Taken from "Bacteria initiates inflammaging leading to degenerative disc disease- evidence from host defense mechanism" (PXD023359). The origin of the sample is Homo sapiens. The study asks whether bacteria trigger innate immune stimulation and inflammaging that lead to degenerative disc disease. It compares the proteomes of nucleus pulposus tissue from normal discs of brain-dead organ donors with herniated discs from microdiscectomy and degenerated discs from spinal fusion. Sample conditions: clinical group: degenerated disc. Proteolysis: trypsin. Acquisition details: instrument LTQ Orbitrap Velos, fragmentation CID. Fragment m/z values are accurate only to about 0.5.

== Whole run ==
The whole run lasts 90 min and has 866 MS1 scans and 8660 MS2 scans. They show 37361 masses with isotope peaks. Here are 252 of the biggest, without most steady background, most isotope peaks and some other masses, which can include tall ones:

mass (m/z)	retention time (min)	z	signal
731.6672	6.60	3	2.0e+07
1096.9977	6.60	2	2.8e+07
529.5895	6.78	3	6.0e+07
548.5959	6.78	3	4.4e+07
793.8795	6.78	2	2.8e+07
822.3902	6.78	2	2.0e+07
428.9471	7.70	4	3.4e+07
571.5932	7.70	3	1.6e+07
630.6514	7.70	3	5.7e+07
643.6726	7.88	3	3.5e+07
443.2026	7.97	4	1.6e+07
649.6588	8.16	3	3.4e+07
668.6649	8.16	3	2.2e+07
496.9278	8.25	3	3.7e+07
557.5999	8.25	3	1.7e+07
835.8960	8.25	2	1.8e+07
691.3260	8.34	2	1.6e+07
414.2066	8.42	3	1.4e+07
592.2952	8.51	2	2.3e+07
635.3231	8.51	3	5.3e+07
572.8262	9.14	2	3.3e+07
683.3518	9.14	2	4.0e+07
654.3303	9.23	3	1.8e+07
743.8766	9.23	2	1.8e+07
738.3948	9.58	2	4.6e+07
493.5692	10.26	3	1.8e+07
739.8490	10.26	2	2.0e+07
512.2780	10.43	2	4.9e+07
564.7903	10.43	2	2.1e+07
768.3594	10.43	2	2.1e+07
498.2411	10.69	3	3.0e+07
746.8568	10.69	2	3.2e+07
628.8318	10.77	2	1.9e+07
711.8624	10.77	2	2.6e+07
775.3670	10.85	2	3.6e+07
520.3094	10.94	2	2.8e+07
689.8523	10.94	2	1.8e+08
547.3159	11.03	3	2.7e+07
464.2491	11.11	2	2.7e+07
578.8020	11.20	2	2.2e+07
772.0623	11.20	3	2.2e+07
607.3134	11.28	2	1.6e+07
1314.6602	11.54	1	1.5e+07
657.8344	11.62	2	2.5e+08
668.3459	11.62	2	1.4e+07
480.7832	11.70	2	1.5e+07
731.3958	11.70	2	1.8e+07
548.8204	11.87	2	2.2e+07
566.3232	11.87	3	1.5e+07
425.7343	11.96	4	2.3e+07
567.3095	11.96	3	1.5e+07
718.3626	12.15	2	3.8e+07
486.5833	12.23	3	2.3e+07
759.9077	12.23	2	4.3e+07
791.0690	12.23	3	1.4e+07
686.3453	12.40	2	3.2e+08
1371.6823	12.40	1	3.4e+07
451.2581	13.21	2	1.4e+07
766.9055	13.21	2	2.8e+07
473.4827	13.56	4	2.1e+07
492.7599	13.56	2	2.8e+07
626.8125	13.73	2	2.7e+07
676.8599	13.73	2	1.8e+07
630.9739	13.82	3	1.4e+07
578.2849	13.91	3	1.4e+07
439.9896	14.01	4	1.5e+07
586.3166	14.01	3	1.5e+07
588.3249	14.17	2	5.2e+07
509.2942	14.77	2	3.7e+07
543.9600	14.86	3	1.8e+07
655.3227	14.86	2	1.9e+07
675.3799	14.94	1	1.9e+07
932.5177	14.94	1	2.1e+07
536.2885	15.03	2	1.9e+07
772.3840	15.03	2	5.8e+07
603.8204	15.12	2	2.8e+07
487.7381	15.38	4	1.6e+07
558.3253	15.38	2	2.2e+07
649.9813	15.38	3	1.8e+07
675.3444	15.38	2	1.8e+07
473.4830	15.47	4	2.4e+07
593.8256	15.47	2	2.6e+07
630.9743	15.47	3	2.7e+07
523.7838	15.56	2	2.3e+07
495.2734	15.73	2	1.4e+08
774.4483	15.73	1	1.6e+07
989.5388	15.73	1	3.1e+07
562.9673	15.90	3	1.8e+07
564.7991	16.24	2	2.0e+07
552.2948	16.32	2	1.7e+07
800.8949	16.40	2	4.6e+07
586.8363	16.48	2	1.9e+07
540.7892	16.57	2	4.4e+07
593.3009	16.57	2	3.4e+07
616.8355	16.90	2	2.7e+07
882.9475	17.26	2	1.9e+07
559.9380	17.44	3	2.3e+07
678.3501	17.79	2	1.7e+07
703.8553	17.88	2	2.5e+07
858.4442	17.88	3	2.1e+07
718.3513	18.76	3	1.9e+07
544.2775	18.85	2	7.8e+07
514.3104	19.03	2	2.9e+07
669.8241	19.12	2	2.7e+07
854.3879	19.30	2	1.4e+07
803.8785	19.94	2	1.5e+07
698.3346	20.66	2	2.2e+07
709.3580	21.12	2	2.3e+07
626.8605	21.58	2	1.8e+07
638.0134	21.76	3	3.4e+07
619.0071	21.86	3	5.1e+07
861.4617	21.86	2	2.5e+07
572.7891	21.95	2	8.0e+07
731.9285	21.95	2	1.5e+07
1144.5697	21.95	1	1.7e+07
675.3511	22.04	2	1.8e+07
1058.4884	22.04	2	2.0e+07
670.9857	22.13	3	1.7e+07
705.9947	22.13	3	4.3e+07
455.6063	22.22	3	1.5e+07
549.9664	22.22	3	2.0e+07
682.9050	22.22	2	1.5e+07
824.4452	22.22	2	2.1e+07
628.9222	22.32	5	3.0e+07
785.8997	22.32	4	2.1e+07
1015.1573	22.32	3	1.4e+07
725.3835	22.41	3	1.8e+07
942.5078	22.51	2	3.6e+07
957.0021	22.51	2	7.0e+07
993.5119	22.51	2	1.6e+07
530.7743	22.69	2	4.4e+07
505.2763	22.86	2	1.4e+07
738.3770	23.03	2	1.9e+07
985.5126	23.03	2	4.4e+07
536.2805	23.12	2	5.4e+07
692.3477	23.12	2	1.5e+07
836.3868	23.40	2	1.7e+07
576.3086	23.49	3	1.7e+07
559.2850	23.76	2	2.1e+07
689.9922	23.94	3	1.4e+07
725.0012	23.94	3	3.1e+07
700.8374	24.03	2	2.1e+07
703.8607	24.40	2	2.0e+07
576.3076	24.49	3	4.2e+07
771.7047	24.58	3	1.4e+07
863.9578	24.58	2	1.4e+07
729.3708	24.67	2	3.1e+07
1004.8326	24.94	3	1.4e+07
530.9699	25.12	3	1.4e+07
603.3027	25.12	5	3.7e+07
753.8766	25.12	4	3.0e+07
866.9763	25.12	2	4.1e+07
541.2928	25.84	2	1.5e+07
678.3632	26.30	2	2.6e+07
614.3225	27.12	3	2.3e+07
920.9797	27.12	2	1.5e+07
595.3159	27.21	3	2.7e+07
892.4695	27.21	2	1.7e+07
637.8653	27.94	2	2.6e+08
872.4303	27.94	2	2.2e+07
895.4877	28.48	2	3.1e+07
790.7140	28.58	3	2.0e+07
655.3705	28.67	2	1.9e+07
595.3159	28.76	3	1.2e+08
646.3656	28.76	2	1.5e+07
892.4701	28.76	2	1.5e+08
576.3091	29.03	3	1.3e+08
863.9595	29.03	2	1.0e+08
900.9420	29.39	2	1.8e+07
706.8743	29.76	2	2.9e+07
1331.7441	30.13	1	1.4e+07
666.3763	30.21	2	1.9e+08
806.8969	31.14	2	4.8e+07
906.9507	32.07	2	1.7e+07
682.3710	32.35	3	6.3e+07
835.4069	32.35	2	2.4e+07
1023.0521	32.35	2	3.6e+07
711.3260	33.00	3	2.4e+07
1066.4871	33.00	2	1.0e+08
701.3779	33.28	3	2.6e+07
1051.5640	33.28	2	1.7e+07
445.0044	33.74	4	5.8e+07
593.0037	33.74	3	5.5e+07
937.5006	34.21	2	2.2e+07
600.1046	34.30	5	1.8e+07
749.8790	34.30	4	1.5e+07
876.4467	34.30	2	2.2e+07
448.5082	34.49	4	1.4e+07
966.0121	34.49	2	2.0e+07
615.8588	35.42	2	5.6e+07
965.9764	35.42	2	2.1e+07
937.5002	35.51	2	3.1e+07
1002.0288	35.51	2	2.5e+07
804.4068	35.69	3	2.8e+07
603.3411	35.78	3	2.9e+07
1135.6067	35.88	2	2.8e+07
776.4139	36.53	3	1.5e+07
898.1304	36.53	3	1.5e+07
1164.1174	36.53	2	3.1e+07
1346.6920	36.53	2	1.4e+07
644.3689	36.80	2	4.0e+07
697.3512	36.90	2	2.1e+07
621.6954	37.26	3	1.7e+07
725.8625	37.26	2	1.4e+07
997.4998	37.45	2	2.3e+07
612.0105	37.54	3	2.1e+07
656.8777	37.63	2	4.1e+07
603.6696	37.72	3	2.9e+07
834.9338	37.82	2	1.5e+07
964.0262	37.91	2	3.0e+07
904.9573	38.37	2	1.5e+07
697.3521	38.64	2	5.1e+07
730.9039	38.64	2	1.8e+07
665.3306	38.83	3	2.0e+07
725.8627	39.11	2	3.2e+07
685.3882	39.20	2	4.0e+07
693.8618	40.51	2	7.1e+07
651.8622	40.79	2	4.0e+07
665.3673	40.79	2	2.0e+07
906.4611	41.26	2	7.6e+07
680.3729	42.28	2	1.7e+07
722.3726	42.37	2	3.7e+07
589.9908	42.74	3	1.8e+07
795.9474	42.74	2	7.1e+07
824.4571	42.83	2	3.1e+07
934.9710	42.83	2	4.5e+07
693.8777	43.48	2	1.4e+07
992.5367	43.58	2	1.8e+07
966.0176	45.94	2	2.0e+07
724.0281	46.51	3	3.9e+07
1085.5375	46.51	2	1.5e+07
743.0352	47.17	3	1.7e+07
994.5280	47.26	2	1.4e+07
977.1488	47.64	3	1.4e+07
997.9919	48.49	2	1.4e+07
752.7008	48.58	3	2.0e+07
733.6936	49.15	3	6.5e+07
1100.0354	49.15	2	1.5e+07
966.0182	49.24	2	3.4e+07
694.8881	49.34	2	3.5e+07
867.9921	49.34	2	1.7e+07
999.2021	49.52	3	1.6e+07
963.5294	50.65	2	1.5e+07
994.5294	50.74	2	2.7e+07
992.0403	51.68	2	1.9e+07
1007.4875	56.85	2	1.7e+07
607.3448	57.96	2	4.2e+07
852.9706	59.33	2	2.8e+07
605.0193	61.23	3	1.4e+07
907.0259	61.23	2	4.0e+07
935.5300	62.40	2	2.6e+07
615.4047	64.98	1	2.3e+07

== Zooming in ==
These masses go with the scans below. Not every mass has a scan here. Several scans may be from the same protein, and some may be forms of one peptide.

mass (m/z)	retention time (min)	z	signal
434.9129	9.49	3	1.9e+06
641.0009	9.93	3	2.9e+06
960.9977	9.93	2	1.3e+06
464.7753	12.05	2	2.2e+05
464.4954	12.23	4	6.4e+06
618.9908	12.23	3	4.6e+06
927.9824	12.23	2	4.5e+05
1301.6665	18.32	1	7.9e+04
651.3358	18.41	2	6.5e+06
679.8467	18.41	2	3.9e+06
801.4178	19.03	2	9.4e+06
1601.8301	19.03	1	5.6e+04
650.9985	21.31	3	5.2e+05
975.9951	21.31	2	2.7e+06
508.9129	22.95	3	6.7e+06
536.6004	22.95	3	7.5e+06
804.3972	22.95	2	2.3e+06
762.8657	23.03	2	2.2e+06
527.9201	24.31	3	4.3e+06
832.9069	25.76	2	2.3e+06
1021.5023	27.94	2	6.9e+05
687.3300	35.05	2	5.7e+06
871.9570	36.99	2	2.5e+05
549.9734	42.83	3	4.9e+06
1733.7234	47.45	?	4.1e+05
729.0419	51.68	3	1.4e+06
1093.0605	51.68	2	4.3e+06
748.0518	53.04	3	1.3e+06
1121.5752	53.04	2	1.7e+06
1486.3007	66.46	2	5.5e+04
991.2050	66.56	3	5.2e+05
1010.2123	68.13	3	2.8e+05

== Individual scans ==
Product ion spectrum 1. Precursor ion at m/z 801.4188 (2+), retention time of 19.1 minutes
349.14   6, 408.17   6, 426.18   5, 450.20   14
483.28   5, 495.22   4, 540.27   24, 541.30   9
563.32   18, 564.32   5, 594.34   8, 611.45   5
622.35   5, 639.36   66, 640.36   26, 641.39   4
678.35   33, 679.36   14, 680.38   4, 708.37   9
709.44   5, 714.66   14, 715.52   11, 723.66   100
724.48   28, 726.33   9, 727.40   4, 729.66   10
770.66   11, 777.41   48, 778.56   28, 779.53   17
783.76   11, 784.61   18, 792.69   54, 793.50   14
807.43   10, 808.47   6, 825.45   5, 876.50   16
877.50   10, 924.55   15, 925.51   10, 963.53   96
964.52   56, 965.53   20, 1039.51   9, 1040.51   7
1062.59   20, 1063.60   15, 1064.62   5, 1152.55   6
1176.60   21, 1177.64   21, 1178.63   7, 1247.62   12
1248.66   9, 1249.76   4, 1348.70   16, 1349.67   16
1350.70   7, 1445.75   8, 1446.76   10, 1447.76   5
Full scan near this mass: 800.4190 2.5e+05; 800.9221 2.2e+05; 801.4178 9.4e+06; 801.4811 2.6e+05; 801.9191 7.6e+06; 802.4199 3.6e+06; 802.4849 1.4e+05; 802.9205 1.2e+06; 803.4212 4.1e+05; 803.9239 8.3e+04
Marked peaks: 349.14 y2, 408.17 b4-H2O, 426.18 b4, 450.20 y3, 540.27 b5, 541.30 b5 13C, 563.32 y4, 564.32 y4 13C, 611.45 a6, 622.35 b6-NH3, 639.36 b6, 640.36 b6 13C, 678.35 y5, 679.36 y5 13C, 708.37 b7-H2O, 723.66 y13++, 726.33 b7, 727.40 b7 13C, 777.41 y6, 778.56 y6 13C, 792.69 precursor-H2O++, 807.43 b8-H2O, 825.45 b8, 876.50 y7, 877.50 y7 13C, 924.55 b9, 925.51 b9 13C, 963.53 y8, 964.52 y8 13C, 1039.51 b10, 1040.51 b10 13C, 1062.59 y9, 1063.60 y9 13C, 1152.55 b11, 1176.60 y10, 1247.62 y11, 1248.66 y11 13C, 1348.70 y12, 1349.67 y12 13C, 1445.75 y13
Best hit: (cam)-VPTANVSVVDLTC(pam)R
Est. probability: 85%
Not ruled out: none
Protein: Glyceraldehyde-3-phosphate dehydrogenase (GAPDH, P04406)

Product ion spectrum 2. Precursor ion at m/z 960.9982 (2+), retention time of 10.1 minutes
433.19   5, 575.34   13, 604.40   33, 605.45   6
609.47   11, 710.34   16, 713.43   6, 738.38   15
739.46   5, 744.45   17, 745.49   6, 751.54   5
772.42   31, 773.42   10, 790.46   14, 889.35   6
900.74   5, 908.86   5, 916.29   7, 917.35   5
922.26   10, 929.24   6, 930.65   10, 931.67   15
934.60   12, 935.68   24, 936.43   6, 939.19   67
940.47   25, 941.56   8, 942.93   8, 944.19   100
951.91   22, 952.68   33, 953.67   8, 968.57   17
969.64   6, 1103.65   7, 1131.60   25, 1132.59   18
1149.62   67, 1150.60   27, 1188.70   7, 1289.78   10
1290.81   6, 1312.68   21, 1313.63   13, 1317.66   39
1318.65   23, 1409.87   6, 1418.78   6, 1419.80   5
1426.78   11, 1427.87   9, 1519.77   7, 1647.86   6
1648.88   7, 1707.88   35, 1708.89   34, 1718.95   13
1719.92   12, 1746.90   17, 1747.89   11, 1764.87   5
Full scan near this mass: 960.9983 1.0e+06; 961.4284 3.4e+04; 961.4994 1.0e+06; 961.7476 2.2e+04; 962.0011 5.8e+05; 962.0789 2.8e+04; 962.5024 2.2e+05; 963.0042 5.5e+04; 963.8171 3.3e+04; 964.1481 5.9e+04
Marked peaks: 575.34 y10++, 604.40 y5, 605.45 y5 13C, 609.47 b5, 744.45 a6, 772.42 b6, 790.46 y7, 951.91 precursor-H2O++, 968.57 b8, 969.64 b8 13C, 1103.65 a9, 1131.60 b9, 1149.62 y10, 1150.60 y10 13C, 1188.70 b10, 1312.68 y11, 1313.63 y11 13C, 1317.66 b11, 1318.65 b11 13C, 1418.78 b12, 1419.80 b12 13C, 1426.78 y12, 1427.87 y12 13C, 1519.77 b13, 1647.86 b14, 1648.88 b14 13C, 1707.88 y15, 1708.89 y15 13C, 1718.95 a15, 1746.90 b15, 1747.89 b15 13C
Best hit: (cam)-RPALNYPVYGETTQVR
Est. probability: 65%
Not ruled out: none
Protein: Proteoglycan 4 (PRG4, Q92954), if the peptide is right

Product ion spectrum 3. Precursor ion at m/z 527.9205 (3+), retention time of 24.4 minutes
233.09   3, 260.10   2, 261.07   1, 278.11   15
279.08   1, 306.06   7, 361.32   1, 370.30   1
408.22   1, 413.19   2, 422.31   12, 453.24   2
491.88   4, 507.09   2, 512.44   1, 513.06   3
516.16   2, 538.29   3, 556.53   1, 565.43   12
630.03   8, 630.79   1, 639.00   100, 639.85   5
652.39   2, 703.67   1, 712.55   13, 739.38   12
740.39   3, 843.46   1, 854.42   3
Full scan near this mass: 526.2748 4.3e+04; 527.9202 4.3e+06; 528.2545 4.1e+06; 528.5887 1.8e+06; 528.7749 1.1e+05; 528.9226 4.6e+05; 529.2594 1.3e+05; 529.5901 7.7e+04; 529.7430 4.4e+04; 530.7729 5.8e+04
Marked peaks: 278.11 a2, 306.06 b2, 422.31 b6++, 453.24 b3, 491.88 y7++, 565.43 y8++, 630.03 y9-H2O++, 639.00 y9++, 712.55 y10++, 739.38 y5, 740.39 y5 13C, 843.46 b6, 854.42 y6
Best hit: (cam)-TFFFKDSQYWR
Est. probability: 70%
Not ruled out: none
Protein: Proteoglycan 4 (PRG4, Q92954), if the peptide is right

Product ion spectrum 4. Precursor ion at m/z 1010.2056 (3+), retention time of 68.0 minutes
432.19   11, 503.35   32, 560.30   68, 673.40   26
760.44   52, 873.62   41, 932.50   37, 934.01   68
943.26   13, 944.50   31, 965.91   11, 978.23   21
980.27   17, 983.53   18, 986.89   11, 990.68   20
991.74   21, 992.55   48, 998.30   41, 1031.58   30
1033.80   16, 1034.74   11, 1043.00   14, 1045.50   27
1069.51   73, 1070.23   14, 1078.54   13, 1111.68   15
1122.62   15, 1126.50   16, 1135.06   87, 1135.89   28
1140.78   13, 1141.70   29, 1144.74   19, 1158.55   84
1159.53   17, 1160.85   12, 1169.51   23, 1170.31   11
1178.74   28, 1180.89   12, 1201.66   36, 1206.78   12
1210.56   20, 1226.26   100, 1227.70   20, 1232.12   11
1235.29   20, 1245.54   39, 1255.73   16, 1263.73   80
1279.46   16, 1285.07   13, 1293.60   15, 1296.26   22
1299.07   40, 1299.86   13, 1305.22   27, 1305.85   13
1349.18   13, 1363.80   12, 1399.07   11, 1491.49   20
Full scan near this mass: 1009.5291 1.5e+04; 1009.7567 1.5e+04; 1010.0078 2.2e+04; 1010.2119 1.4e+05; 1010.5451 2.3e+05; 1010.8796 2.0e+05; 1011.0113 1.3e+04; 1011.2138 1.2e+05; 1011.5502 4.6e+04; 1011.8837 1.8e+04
Marked peaks: 432.19 y3, 503.35 y4, 560.30 y5, 673.40 y6, 760.44 y7, 873.62 y8, 932.50 b9, 934.01 b19-H2O++, 943.26 b19++, 944.50 y9, 990.68 b20-H2O++, 992.55 y20++, 1031.58 y10, 1043.00 b21++, 1045.50 b10, 1069.51 b22-H2O++, 1078.54 b22++, 1135.06 b23++, 1141.70 b11-NH3, 1144.74 y11, 1158.55 b11, 1159.53 b11 13C, 1178.74 b24++, 1226.26 b25-H2O++, 1227.70 b12-H2O, 1235.29 b25++, 1245.54 b12, 1263.73 b26++, 1296.26 y26-H2O++, 1299.07 b27++, 1305.22 y26++, 1349.18 y27++, 1363.80 b28++
Best hit: (cam)-SSTSPTTNVLLSPLSVATALSALSLGAEQR
Est. probability: 65%
Not ruled out: none
Protein: Pigment epithelium-derived factor (SERPINF1, P36955), if the peptide is right

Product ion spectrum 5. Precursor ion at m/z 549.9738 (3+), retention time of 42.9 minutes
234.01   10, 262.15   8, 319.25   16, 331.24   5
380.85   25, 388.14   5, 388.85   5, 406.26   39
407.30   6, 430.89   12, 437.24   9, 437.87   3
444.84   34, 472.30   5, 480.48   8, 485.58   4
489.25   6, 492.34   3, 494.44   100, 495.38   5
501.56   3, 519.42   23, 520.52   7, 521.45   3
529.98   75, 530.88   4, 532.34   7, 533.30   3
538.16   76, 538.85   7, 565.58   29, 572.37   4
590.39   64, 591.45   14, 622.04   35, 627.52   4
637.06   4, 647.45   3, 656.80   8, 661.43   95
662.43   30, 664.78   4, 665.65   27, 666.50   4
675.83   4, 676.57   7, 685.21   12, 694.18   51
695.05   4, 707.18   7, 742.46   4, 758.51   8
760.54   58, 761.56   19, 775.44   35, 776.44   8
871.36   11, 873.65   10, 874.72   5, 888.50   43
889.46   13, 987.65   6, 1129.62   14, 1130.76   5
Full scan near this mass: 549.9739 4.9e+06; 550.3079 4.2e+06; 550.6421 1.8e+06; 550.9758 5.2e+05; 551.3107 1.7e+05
Marked peaks: 262.15 b2, 319.25 y3, 331.24 y7++, 380.85 y8++, 406.26 y4, 407.30 y4 13C, 437.24 y9++, 444.84 b9++, 489.25 b5, 492.34 y10-H2O++, 494.44 b10++, 501.56 y10++, 519.42 y5, 520.52 y5 13C, 529.98 y11++ or b11++, 565.58 b12++, 590.39 y6, 591.45 y6 13C, 622.04 b13++, 637.06 y13++, 647.45 b7, 661.43 y7, 662.43 y7 13C, 665.65 y14++ or b14++, 694.18 y15++, 758.51 y16-H2O++, 760.54 y8, 761.56 y8 13C, 775.44 b8, 776.44 b8 13C, 873.65 y9, 874.72 y9 13C, 888.50 b9, 889.46 b9 13C, 987.65 b10, 1129.62 b12, 1130.76 b12 13C
Best hit: (cam)-GFGGLTGQIVAALSTAK
Est. probability: 40%
Not ruled out: none
Protein: Proteoglycan 4 (PRG4, Q92954), if the peptide is right

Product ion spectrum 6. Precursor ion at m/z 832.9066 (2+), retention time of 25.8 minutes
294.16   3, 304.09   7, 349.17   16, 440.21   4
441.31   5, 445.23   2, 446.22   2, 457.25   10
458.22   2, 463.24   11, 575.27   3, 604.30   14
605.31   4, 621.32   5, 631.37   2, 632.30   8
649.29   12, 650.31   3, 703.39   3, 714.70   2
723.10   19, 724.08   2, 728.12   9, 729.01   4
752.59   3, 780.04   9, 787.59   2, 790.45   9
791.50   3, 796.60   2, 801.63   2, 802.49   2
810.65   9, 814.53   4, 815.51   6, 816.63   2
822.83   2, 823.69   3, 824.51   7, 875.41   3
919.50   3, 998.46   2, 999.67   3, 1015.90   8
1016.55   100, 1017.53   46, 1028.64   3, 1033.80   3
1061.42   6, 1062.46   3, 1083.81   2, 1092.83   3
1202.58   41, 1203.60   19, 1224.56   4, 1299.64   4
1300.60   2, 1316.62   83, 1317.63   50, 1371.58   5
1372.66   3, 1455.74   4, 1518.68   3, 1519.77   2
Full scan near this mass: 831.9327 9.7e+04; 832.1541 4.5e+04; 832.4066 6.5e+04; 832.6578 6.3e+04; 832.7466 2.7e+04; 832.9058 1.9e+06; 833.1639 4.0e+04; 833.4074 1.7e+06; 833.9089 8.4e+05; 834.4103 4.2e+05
Marked peaks: 294.16 y2, 349.17 b2, 441.31 y3, 445.23 b3-H2O, 446.22 b3-NH3, 463.24 b3, 604.30 y4, 605.31 y4 13C, 621.32 a4, 631.37 b4-H2O, 632.30 b4-NH3, 649.29 b4, 650.31 b4 13C, 703.39 y5, 723.10 y11++, 790.45 y6, 791.50 y6 13C, 875.41 b6, 919.50 y7, 998.46 y8-H2O, 1016.55 y8, 1017.53 y8 13C, 1061.42 b8, 1062.46 b8 13C, 1202.58 y9, 1203.60 y9 13C, 1224.56 b9, 1299.64 y10-NH3, 1300.60 y10-NH3 13C, 1316.62 y10, 1317.63 y10 13C, 1371.58 b10, 1372.66 b10 13C, 1518.68 b11, 1519.77 b11 13C
Best hit: (cam)-YKNWPESVYFFK
Est. probability: 80%
Not ruled out: none
Protein: Proteoglycan 4 (PRG4, Q92954), if the peptide is right

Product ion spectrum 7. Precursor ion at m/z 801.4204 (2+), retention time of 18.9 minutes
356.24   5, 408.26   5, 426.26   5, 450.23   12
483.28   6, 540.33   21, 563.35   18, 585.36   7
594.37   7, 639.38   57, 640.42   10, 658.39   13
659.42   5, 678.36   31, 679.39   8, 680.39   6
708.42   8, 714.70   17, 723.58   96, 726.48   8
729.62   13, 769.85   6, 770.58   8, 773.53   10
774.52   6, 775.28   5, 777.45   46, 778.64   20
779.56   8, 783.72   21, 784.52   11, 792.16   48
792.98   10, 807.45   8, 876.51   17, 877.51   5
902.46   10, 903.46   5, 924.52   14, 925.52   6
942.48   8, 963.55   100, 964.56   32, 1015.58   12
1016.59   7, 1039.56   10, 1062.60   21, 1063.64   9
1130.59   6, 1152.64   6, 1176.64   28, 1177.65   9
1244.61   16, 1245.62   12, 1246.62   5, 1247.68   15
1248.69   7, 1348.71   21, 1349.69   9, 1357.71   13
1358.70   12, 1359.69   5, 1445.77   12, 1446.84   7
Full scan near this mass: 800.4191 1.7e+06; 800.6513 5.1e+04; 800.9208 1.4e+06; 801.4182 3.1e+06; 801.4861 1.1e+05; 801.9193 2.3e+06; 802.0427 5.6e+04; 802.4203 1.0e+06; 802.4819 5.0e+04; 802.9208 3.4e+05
Same precursor as scan 1 and at about the same time. Shared peaks include scan 1's y7, y8, y9, y10, y11, y12, y13 and y13++.
Marked peaks: 408.26 b4-H2O, 426.26 b4, 450.23 y3, 540.33 b5, 563.35 y4, 639.38 b6, 640.42 b6 13C, 678.36 y5, 679.39 y5 13C, 708.42 b7-H2O, 723.58 y13++, 726.48 b7, 777.45 y6, 778.64 y6 13C, 792.16 precursor-H2O++, 807.45 b8-H2O, 876.51 y7, 877.51 y7 13C, 924.52 b9, 925.52 b9 13C, 963.55 y8, 964.56 y8 13C, 1039.56 b10, 1062.60 y9, 1063.64 y9 13C, 1152.64 b11, 1176.64 y10, 1177.65 y10 13C, 1247.68 y11, 1248.69 y11 13C, 1348.71 y12, 1349.69 y12 13C, 1445.77 y13, 1446.84 y13 13C
Best hit: (cam)-VPTANVSVVDLTC(pam)R
Est. probability: 90%
Not ruled out: none
Protein: Glyceraldehyde-3-phosphate dehydrogenase (GAPDH, P04406)

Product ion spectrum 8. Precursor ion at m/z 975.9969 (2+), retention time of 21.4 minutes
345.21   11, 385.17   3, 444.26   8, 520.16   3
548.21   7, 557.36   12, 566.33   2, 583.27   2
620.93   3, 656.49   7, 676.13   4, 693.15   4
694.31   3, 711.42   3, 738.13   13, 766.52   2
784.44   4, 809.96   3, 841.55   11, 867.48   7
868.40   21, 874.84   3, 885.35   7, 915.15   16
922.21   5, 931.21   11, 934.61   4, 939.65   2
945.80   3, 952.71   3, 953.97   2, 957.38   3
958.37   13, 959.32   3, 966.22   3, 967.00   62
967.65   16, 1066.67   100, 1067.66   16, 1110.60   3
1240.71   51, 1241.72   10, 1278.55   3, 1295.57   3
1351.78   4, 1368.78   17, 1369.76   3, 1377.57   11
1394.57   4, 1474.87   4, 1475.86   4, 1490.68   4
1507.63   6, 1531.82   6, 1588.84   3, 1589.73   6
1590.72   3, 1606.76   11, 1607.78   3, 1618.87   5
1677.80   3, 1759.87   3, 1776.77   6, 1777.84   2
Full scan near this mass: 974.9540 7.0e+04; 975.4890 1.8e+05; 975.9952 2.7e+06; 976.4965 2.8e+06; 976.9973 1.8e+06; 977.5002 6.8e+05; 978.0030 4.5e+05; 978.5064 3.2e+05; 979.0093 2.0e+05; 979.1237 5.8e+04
Marked peaks: 345.21 y3, 444.26 y4, 557.36 y5, 566.33 b5-NH3, 583.27 b5, 620.93 y11++, 656.49 y6, 693.15 b6-H2O, 711.42 b6, 784.44 y7, 809.96 y14++, 841.55 y8, 867.48 b7-H2O, 868.40 b7-NH3, 885.35 b7, 967.00 precursor-H2O++, 1066.67 y10, 1067.66 y10 13C, 1110.60 b9, 1240.71 y11, 1241.72 y11 13C, 1278.55 b11-NH3, 1295.57 b11, 1351.78 y12-NH3, 1368.78 y12, 1369.76 y12 13C, 1377.57 b12-NH3, 1394.57 b12, 1490.68 b13-NH3, 1507.63 b13, 1531.82 y13, 1588.84 b14-H2O, 1589.73 b14-NH3, 1590.72 b14-NH3 13C, 1606.76 b14, 1607.78 b14 13C, 1618.87 y14, 1677.80 b15, 1759.87 b16-NH3, 1776.77 b16, 1777.84 b16 13C
Best hit: QGFSYQC(pam)PQGQVIVAVR
Est. probability: 99%
Not ruled out: none
Protein: Dermatopontin (DPT, Q07507)

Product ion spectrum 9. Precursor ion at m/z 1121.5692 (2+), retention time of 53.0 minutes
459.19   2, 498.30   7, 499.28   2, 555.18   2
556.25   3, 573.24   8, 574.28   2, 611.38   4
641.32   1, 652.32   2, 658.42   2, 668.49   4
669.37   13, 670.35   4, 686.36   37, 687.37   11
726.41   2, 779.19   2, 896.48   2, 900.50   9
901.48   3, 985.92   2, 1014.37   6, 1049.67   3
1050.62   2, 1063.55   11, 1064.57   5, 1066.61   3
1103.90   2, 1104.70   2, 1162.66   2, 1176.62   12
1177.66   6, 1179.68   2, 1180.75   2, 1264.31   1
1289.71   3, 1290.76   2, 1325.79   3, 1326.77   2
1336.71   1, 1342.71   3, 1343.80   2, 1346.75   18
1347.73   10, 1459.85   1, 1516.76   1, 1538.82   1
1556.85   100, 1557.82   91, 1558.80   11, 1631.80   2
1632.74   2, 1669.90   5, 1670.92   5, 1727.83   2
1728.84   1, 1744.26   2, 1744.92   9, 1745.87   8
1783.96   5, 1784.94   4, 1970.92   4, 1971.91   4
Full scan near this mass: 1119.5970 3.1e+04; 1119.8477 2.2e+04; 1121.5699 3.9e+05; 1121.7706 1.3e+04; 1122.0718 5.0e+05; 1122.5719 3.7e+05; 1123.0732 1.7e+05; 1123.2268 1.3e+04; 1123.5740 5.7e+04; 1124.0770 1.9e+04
Marked peaks: 459.19 b4, 498.30 y4, 499.28 y4 13C, 556.25 b5-NH3, 573.24 b5, 574.28 b5 13C, 611.38 y5, 668.49 b6-H2O, 669.37 b6-NH3, 670.35 b6-NH3 13C, 686.36 b6, 687.37 b6 13C, 726.41 y6, 779.19 y13++, 896.48 b8, 900.50 y7, 901.48 y7 13C, 1063.55 y8, 1064.57 y8 13C, 1066.61 b10, 1162.66 b11-NH3, 1176.62 y9, 1177.66 y9 13C, 1179.68 b11, 1180.75 b11 13C, 1289.71 y10, 1290.76 y10 13C, 1325.79 b12-NH3, 1326.77 b12-NH3 13C, 1342.71 b12, 1343.80 b12 13C, 1346.75 y11, 1347.73 y11 13C, 1516.76 b13, 1538.82 y13-H2O, 1556.85 y13, 1557.82 y13 13C, 1631.80 b14, 1632.74 b14 13C, 1669.90 y14, 1670.92 y14 13C, 1727.83 b15-NH3, 1728.84 b15-NH3 13C, 1744.92 b15, 1745.87 b15 13C, 1783.96 y15, 1784.94 y15 13C, 1970.92 b17, 1971.91 b17 13C
Best hit: (cam)-SAGWNIPIGLLYC(pam)DLPEPR
Est. probability: 50%
Not ruled out: none
Protein: Serotransferrin (TF, P02787), if the peptide is right

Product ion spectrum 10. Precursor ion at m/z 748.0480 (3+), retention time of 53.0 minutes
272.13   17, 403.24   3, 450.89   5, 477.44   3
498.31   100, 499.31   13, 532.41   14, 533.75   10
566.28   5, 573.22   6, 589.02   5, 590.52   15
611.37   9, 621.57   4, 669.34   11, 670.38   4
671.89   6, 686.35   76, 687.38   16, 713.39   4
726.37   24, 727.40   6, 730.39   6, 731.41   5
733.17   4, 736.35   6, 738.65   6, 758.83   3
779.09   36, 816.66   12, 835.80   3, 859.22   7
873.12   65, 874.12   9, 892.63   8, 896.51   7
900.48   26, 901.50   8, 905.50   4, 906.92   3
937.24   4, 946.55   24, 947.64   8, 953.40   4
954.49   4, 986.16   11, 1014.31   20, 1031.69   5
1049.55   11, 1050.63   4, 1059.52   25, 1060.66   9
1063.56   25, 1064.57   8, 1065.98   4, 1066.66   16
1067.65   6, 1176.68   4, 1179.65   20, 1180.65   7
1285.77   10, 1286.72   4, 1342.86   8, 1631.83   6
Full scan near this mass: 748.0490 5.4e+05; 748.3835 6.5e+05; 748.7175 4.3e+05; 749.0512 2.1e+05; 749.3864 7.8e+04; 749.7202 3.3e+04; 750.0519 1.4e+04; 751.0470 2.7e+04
Marked peaks: 272.13 y2, 450.89 y7++, 477.44 b9++, 498.31 y4, 499.31 y4 13C, 532.41 y8++, 533.75 b10++, 573.22 b5, 589.02 y9++, 590.52 b11++, 611.37 y5, 669.34 b6-NH3, 670.38 b6-NH3 13C, 671.89 b12++, 686.35 b6, 687.38 b6 13C, 726.37 y6, 727.40 y6 13C, 730.39 y12++, 758.83 b13++, 779.09 y13++, 816.66 b14++, 873.12 b15++, 892.63 y15++, 896.51 b8, 900.48 y7, 901.50 y7 13C, 953.40 b9, 986.16 b17++, 1014.31 y17++, 1049.55 y18++, 1063.56 y8, 1064.57 y8 13C, 1066.66 b10, 1067.65 b10 13C, 1176.68 y9, 1179.65 b11, 1180.65 b11 13C, 1342.86 b12, 1631.83 b14
Best hit: (cam)-SAGWNIPIGLLYC(pam)DLPEPR
Est. probability: 55%
Not ruled out: none
Protein: Serotransferrin (TF, P02787), if the peptide is right

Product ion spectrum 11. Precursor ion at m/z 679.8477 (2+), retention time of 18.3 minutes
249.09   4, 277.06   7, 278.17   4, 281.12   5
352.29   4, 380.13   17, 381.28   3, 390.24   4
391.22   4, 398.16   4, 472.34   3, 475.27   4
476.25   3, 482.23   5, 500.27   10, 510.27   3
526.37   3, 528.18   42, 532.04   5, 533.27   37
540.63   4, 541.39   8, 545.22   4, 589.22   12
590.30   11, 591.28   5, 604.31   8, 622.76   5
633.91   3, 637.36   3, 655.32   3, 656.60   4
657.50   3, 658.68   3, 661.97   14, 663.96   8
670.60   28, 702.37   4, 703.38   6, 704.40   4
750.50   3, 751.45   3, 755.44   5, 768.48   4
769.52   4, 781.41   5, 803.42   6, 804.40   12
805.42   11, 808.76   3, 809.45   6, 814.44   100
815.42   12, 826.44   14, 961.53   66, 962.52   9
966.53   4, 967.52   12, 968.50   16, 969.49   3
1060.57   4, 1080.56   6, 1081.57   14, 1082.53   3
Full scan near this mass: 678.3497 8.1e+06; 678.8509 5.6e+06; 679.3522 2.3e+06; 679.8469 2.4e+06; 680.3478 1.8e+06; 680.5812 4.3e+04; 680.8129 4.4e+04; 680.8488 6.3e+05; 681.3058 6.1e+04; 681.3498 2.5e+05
Marked peaks: 281.12 b3-H2O, 380.13 b4-H2O, 381.28 b4-H2O 13C, 398.16 b4, 533.27 y4, 545.22 b5, 604.31 y5, 755.44 b7, 814.44 y7, 815.42 y7 13C, 826.44 b8, 961.53 y8, 962.52 y8 13C, 1060.57 y9
Best hit: (cam)-GPSVFPLAPC(pam)SR
Est. probability: 80%
Not ruled out: none
Protein: Immunoglobulin heavy constant gamma 2 (IGHG2, P01859) (or a close relative), if the peptide is right

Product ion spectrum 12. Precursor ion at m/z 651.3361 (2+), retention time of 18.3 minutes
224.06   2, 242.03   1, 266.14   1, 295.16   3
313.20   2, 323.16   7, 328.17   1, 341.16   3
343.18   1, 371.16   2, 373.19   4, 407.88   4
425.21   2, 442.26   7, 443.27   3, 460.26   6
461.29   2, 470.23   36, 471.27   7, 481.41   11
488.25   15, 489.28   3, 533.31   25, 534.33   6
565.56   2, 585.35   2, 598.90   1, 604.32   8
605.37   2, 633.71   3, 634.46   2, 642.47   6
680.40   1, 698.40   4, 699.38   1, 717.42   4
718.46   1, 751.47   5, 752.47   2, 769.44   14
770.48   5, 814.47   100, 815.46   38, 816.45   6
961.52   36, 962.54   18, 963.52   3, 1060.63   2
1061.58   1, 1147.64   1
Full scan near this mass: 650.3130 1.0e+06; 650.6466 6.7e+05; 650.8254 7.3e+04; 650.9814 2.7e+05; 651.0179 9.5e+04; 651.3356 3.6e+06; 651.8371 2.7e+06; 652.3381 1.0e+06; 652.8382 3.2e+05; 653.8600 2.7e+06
Marked peaks: 224.06 b3-H2O, 313.20 a4, 323.16 b4-H2O, 341.16 b4, 407.88 y7++, 460.26 a5, 470.23 b5-H2O, 481.41 y8++, 488.25 b5, 489.28 b5 13C, 533.31 y4, 534.33 y4 13C, 585.35 b6, 604.32 y5, 605.37 y5 13C, 642.47 precursor-H2O++, 680.40 b7-H2O, 698.40 b7, 717.42 y6, 718.46 y6 13C, 751.47 b8-H2O, 769.44 b8, 770.48 b8 13C, 814.47 y7, 815.46 y7 13C, 961.52 y8, 962.54 y8 13C, 1060.63 y9, 1061.58 y9 13C
Best hit: GPSVFPLAPC(pam)SR
Est. probability: 99%
Not ruled out: none
Protein: Immunoglobulin heavy constant gamma 2 (IGHG2, P01859) (or a close relative)

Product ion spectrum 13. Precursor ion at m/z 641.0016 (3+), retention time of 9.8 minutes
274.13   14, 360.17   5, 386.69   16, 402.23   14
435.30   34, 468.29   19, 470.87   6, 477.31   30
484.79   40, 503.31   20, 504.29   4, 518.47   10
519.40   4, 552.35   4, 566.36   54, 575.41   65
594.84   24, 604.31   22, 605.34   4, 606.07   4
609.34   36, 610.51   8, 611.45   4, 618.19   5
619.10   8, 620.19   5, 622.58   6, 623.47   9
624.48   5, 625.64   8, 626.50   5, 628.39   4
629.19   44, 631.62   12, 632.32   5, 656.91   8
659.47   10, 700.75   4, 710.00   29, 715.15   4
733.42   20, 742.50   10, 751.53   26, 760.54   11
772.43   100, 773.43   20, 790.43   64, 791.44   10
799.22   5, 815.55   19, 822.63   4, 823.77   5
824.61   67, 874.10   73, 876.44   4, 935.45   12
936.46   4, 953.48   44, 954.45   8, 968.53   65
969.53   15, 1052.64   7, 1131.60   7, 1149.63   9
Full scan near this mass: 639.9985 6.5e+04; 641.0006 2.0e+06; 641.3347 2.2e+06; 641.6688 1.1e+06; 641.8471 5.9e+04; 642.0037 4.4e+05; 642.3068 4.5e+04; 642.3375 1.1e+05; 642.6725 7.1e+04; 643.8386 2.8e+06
Marked peaks: no assignments
Best hit: unknown

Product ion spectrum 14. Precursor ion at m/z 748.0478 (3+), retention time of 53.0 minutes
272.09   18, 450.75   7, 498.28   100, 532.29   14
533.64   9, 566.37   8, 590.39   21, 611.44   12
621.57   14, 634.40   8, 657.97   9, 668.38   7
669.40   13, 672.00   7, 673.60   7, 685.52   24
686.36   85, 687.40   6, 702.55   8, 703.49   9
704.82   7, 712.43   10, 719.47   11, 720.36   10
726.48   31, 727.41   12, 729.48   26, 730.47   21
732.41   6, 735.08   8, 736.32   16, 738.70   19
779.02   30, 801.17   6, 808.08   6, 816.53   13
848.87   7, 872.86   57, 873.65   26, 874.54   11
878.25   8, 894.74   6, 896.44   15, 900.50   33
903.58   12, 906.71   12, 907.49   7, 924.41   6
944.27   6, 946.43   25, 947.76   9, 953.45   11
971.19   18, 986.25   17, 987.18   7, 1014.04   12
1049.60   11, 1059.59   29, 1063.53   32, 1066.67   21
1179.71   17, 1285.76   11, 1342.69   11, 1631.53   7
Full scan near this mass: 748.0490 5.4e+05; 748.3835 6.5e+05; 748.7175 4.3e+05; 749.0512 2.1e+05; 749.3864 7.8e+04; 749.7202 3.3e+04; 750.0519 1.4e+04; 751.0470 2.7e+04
Marked peaks: 272.09 y2, 450.75 y7++, 498.28 y4, 532.29 y8++, 533.64 b10++, 590.39 b11++, 611.44 y5, 668.38 b6-H2O, 669.40 b6-NH3, 672.00 b12++, 686.36 b6, 687.40 b6 13C, 726.48 y6, 727.41 y6 13C, 779.02 y13++, 816.53 b14++, 872.86 b15++, 896.44 b8, 900.50 y7, 953.45 b9, 986.25 b17++, 1014.04 y17++, 1049.60 y18++ or b10-NH3, 1063.53 y8, 1066.67 b10, 1179.71 b11, 1342.69 b12
Best hit: (cam)-SAGWNIPIGLLYC(pam)DLPEPR
Est. probability: 50%
Not ruled out: none
Protein: Serotransferrin (TF, P02787), if the peptide is right

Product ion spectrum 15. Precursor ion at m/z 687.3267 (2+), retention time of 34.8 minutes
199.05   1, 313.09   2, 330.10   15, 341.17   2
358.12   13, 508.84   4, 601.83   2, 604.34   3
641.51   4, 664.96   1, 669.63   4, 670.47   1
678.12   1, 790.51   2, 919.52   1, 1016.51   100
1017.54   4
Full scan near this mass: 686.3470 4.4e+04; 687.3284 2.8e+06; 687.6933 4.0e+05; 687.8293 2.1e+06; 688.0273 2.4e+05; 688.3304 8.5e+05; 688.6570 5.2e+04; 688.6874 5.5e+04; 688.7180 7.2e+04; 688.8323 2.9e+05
Marked peaks: 330.10 a2, 341.17 b2-NH3, 358.12 b2, 508.84 y8++, 601.83 y9++, 604.34 y4, 919.52 y7, 1016.51 y8, 1017.54 y8 13C
Best hit: (cam)-NWPESVYFFK
Est. probability: 80%
Not ruled out: none
Protein: Proteoglycan 4 (PRG4, Q92954), if the peptide is right

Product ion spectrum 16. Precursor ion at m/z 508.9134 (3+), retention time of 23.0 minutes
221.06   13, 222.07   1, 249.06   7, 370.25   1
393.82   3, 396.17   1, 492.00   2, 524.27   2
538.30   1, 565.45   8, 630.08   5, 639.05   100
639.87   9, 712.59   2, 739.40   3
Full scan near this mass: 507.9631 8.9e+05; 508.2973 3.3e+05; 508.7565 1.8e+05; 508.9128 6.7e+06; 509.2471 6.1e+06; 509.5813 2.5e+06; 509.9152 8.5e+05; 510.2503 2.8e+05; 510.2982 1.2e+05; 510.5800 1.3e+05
Marked peaks: 221.06 a2, 249.06 b2, 393.82 b6++, 396.17 b3, 492.00 y7++, 524.27 y3, 565.45 y8++, 639.05 y9++, 712.59 y10++, 739.40 y5
Best hit: TFFFKDSQYWR
Est. probability: 99%
Not ruled out: none
Protein: Proteoglycan 4 (PRG4, Q92954)

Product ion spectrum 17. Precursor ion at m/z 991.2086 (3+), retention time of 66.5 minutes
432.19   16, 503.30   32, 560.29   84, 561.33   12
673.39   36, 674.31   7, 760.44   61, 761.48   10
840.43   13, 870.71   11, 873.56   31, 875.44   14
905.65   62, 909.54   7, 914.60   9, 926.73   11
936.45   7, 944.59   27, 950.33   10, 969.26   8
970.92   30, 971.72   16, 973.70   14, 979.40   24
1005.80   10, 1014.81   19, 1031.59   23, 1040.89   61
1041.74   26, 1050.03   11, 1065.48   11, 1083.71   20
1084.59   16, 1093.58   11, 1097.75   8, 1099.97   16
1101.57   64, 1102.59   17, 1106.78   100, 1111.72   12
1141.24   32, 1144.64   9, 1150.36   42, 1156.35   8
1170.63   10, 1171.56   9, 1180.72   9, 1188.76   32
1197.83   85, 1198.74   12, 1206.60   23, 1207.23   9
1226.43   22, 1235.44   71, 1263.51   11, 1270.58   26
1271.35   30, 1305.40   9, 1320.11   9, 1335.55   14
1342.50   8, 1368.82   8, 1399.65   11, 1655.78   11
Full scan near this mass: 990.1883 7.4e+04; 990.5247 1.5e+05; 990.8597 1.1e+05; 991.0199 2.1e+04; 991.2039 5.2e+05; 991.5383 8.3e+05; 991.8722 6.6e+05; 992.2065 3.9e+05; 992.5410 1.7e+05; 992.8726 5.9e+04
Marked peaks: 432.19 y3, 503.30 y4, 560.29 y5, 673.39 y6, 674.31 y6 13C, 760.44 y7, 761.48 y7 13C, 873.56 y8, 875.44 b9, 905.65 b19-H2O++, 914.60 b19++, 936.45 y19++, 944.59 y9, 1005.80 b21-H2O++, 1014.81 b21++, 1031.59 y10, 1050.03 b22++, 1097.75 b23-H2O++, 1101.57 b11, 1102.59 b11 13C, 1106.78 b23++, 1141.24 b24-H2O++, 1144.64 y11, 1150.36 b24++, 1170.63 b12-H2O, 1171.56 b12-H2O 13C, 1188.76 b12, 1206.60 b25++ or y24++, 1226.43 b26-H2O++, 1235.44 b26++, 1305.40 y26++, 1335.55 b28++, 1399.65 y28++ or b29++, 1655.78 b17
Best hit: SSTSPTTNVLLSPLSVATALSALSLGAEQR
Est. probability: 99%
Not ruled out: none
Protein: Pigment epithelium-derived factor (SERPINF1, P36955)

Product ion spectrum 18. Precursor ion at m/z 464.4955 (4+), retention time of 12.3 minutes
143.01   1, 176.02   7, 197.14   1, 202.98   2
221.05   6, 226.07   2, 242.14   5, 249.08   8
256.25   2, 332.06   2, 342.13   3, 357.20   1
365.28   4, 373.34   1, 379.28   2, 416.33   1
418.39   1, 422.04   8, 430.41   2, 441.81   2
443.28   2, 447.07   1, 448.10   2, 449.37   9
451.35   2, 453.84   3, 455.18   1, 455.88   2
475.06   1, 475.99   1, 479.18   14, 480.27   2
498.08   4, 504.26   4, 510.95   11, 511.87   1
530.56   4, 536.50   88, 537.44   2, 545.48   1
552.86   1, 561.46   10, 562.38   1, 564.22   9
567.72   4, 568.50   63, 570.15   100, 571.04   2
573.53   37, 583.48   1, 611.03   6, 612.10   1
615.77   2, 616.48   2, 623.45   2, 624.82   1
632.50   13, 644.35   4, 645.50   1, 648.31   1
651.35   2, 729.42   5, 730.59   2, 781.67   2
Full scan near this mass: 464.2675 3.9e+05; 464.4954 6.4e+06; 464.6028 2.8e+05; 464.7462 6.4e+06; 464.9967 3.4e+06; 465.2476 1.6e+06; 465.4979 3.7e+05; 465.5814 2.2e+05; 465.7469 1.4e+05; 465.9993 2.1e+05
Marked peaks: 221.05 a2, 249.08 b2, 365.28 y6++, 479.18 b4, 480.27 b4 13C, 504.26 y4, 510.95 y9++, 536.50 y14+++, 568.50 y10++, 570.15 y15+++, 623.45 y11-H2O++, 632.50 y11++ or y5, 729.42 y6, 730.59 y6 13C
Best hit: FTN(deam)DIKDAGYPKPIFK
Est. probability: 95%
Not ruled out: none
Protein: Proteoglycan 4 (PRG4, Q92954)

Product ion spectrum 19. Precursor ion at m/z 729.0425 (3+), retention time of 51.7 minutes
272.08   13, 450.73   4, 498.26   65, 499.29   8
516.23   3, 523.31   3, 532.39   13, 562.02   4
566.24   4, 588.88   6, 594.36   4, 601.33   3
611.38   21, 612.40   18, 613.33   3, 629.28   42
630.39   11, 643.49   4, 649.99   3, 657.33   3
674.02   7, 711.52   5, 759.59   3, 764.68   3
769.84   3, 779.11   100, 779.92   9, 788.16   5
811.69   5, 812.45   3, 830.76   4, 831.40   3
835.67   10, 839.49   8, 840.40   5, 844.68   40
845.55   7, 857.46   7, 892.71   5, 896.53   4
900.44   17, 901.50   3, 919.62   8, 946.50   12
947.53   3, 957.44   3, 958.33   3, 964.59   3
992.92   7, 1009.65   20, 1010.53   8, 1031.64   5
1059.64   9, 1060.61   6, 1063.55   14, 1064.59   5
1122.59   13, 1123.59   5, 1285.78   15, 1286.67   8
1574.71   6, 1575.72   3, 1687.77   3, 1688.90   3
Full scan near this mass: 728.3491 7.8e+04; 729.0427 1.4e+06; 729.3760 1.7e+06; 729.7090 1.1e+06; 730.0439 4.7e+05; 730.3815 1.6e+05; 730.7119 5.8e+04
Marked peaks: 272.08 y2, 450.73 y7++, 498.26 y4, 499.29 y4 13C, 516.23 b5, 532.39 y8++, 562.02 b11++, 588.88 y9++, 594.36 y5-NH3, 601.33 a6, 611.38 y5, 629.28 b6, 630.39 b6 13C, 643.49 b12++, 674.02 y11++, 779.11 y13++, 788.16 b14++, 835.67 y14++ or b15-H2O++, 839.49 b8, 840.40 b8 13C, 844.68 b15++, 892.71 y15++, 896.53 b9, 900.44 y7, 901.50 y7 13C, 957.44 b17++, 1009.65 b10, 1010.53 b10 13C, 1063.55 y8, 1064.59 y8 13C, 1122.59 b11, 1123.59 b11 13C, 1285.78 b12, 1286.67 b12 13C, 1574.71 b14, 1575.72 b14 13C, 1687.77 b15, 1688.90 b15 13C
Best hit: SAGWNIPIGLLYC(pam)DLPEPR
Est. probability: 99%
Not ruled out: none
Protein: Serotransferrin (TF, P02787)

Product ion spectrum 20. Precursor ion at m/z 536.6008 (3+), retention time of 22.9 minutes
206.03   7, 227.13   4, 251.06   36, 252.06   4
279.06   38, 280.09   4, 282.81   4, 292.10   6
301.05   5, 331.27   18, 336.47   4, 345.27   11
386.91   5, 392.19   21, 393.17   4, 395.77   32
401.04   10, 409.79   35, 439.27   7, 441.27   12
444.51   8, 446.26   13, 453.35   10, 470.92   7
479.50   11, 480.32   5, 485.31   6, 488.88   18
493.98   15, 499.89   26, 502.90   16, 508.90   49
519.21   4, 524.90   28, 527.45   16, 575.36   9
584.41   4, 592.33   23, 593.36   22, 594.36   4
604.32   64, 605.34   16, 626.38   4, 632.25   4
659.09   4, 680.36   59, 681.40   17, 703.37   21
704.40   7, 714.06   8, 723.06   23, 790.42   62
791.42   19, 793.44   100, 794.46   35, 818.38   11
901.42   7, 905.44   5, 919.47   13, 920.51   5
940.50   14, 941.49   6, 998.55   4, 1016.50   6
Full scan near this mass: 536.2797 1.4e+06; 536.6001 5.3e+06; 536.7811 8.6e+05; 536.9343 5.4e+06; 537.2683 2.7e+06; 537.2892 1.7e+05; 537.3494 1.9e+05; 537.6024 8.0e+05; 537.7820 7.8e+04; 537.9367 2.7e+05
Marked peaks: 292.10 b2, 345.27 b5++, 395.77 y6++, 409.79 b6++, 441.27 y3, 453.35 b7++, 493.98 b8-H2O++, 499.89 y8-H2O++, 502.90 b8++, 508.90 y8++, 575.36 b4-NH3 or b9-H2O++, 584.41 b9++, 592.33 b4, 604.32 y4, 605.34 y4 13C, 659.09 y10++, 703.37 y5, 704.40 y5 13C, 714.06 y11-H2O++, 723.06 y11++, 790.42 y6, 791.42 y6 13C, 818.38 b6, 901.42 y7-H2O, 905.44 b7, 919.47 y7, 920.51 y7 13C, 998.55 y8-H2O, 1016.50 y8
Best hit: YKNWPESVYFFK
Est. probability: 99%
Not ruled out: none
Protein: Proteoglycan 4 (PRG4, Q92954)

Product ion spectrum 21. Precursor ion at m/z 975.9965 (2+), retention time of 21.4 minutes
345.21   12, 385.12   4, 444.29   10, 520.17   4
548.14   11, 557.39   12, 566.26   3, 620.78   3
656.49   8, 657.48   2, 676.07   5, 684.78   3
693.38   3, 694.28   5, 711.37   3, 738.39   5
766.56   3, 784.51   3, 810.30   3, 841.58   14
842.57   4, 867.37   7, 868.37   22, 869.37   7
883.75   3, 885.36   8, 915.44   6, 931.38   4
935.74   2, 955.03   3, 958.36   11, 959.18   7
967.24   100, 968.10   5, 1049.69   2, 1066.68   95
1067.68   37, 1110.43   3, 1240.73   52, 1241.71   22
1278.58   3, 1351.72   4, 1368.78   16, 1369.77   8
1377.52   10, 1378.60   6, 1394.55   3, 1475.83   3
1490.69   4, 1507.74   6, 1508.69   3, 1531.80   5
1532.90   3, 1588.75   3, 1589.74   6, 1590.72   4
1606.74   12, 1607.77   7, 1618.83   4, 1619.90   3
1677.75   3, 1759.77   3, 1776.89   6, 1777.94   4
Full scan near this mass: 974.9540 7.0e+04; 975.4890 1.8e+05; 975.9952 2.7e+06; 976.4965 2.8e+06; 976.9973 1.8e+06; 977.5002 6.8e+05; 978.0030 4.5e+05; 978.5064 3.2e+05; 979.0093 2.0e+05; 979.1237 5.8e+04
Same precursor as scan 8 and at about the same time. The peaks in common include that scan's y7, y8, y10, y11, y11++, y12, y13 and y14.
Marked peaks: 345.21 y3, 444.29 y4, 557.39 y5, 566.26 b5-NH3, 620.78 y11++, 656.49 y6, 657.48 y6 13C, 693.38 b6-H2O, 694.28 b6-NH3, 711.37 b6, 784.51 y7, 841.58 y8, 842.57 y8 13C, 867.37 b7-H2O, 868.37 b7-NH3, 869.37 b7-NH3 13C, 885.36 b7, 967.24 precursor-H2O++, 1049.69 y10-NH3, 1066.68 y10, 1067.68 y10 13C, 1110.43 b9, 1240.73 y11, 1241.71 y11 13C, 1278.58 b11-NH3, 1351.72 y12-NH3, 1368.78 y12, 1369.77 y12 13C, 1377.52 b12-NH3, 1378.60 b12-NH3 13C, 1394.55 b12, 1490.69 b13-NH3, 1507.74 b13, 1508.69 b13 13C, 1531.80 y13, 1532.90 y13 13C, 1588.75 b14-H2O, 1589.74 b14-NH3, 1590.72 b14-NH3 13C, 1606.74 b14, 1607.77 b14 13C, 1618.83 y14, 1619.90 y14 13C, 1677.75 b15, 1776.89 b16, 1777.94 b16 13C
Best hit: QGFSYQC(pam)PQGQVIVAVR
Est. probability: 99%
Not ruled out: none
Protein: Dermatopontin (DPT, Q07507)

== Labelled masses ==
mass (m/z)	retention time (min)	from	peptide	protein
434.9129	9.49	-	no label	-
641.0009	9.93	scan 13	no label	-
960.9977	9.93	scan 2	(cam)-RPALNYPVYGETTQVR (uncertain)	PRG4, if the peptide is right
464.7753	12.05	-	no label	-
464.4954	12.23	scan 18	FTN(deam)DIKDAGYPKPIFK	PRG4
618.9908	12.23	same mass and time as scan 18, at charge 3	FTN(deam)DIKDAGYPKPIFK	PRG4
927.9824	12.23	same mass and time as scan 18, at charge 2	FTN(deam)DIKDAGYPKPIFK	PRG4
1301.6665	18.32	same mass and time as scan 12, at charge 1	GPSVFPLAPC(pam)SR	IGHG2 (or a close relative)
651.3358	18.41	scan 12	GPSVFPLAPC(pam)SR	IGHG2 (or a close relative)
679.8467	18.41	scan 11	(cam)-GPSVFPLAPC(pam)SR (uncertain)	IGHG2 (or a close relative), if the peptide is right
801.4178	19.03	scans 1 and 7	(cam)-VPTANVSVVDLTC(pam)R	GAPDH
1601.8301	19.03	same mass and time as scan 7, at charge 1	(cam)-VPTANVSVVDLTC(pam)R	GAPDH
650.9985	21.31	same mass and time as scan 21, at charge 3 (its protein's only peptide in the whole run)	QGFSYQC(pam)PQGQVIVAVR	DPT (rests on one peptide)
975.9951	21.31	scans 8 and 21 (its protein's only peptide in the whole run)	QGFSYQC(pam)PQGQVIVAVR	DPT (rests on one peptide)
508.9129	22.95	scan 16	TFFFKDSQYWR	PRG4
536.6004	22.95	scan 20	YKNWPESVYFFK	PRG4
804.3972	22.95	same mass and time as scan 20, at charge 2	YKNWPESVYFFK	PRG4
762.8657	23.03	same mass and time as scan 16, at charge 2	TFFFKDSQYWR	PRG4
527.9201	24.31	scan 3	(cam)-TFFFKDSQYWR (uncertain)	PRG4, if the peptide is right
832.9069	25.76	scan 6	(cam)-YKNWPESVYFFK (uncertain)	PRG4, if the peptide is right
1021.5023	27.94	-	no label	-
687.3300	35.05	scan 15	(cam)-NWPESVYFFK (uncertain)	PRG4, if the peptide is right
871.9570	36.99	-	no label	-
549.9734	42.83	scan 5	(cam)-GFGGLTGQIVAALSTAK (only a guess)	PRG4, if the peptide is right
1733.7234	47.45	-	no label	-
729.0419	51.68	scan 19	SAGWNIPIGLLYC(pam)DLPEPR	TF
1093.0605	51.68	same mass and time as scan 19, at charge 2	SAGWNIPIGLLYC(pam)DLPEPR	TF
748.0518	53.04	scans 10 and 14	(cam)-SAGWNIPIGLLYC(pam)DLPEPR (uncertain)	TF, if the peptide is right
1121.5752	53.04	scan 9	(cam)-SAGWNIPIGLLYC(pam)DLPEPR (uncertain)	TF, if the peptide is right
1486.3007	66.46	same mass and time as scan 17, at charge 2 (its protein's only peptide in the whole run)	SSTSPTTNVLLSPLSVATALSALSLGAEQR	SERPINF1 (rests on one peptide)
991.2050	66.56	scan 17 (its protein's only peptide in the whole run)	SSTSPTTNVLLSPLSVATALSALSLGAEQR	SERPINF1 (rests on one peptide)
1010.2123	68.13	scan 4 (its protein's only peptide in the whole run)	(cam)-SSTSPTTNVLLSPLSVATALSALSLGAEQR (uncertain)	SERPINF1, if the peptide is right (rests on one peptide)

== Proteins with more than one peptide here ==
- Scans 16, 18 and 20: 3 peptides of Proteoglycan 4 (PRG4, Q92954). These scans cover residues 1208-1234 and 1252-1263 of its 1404 residues. Scans 2, 3, 5, 6 and 15 may belong here too.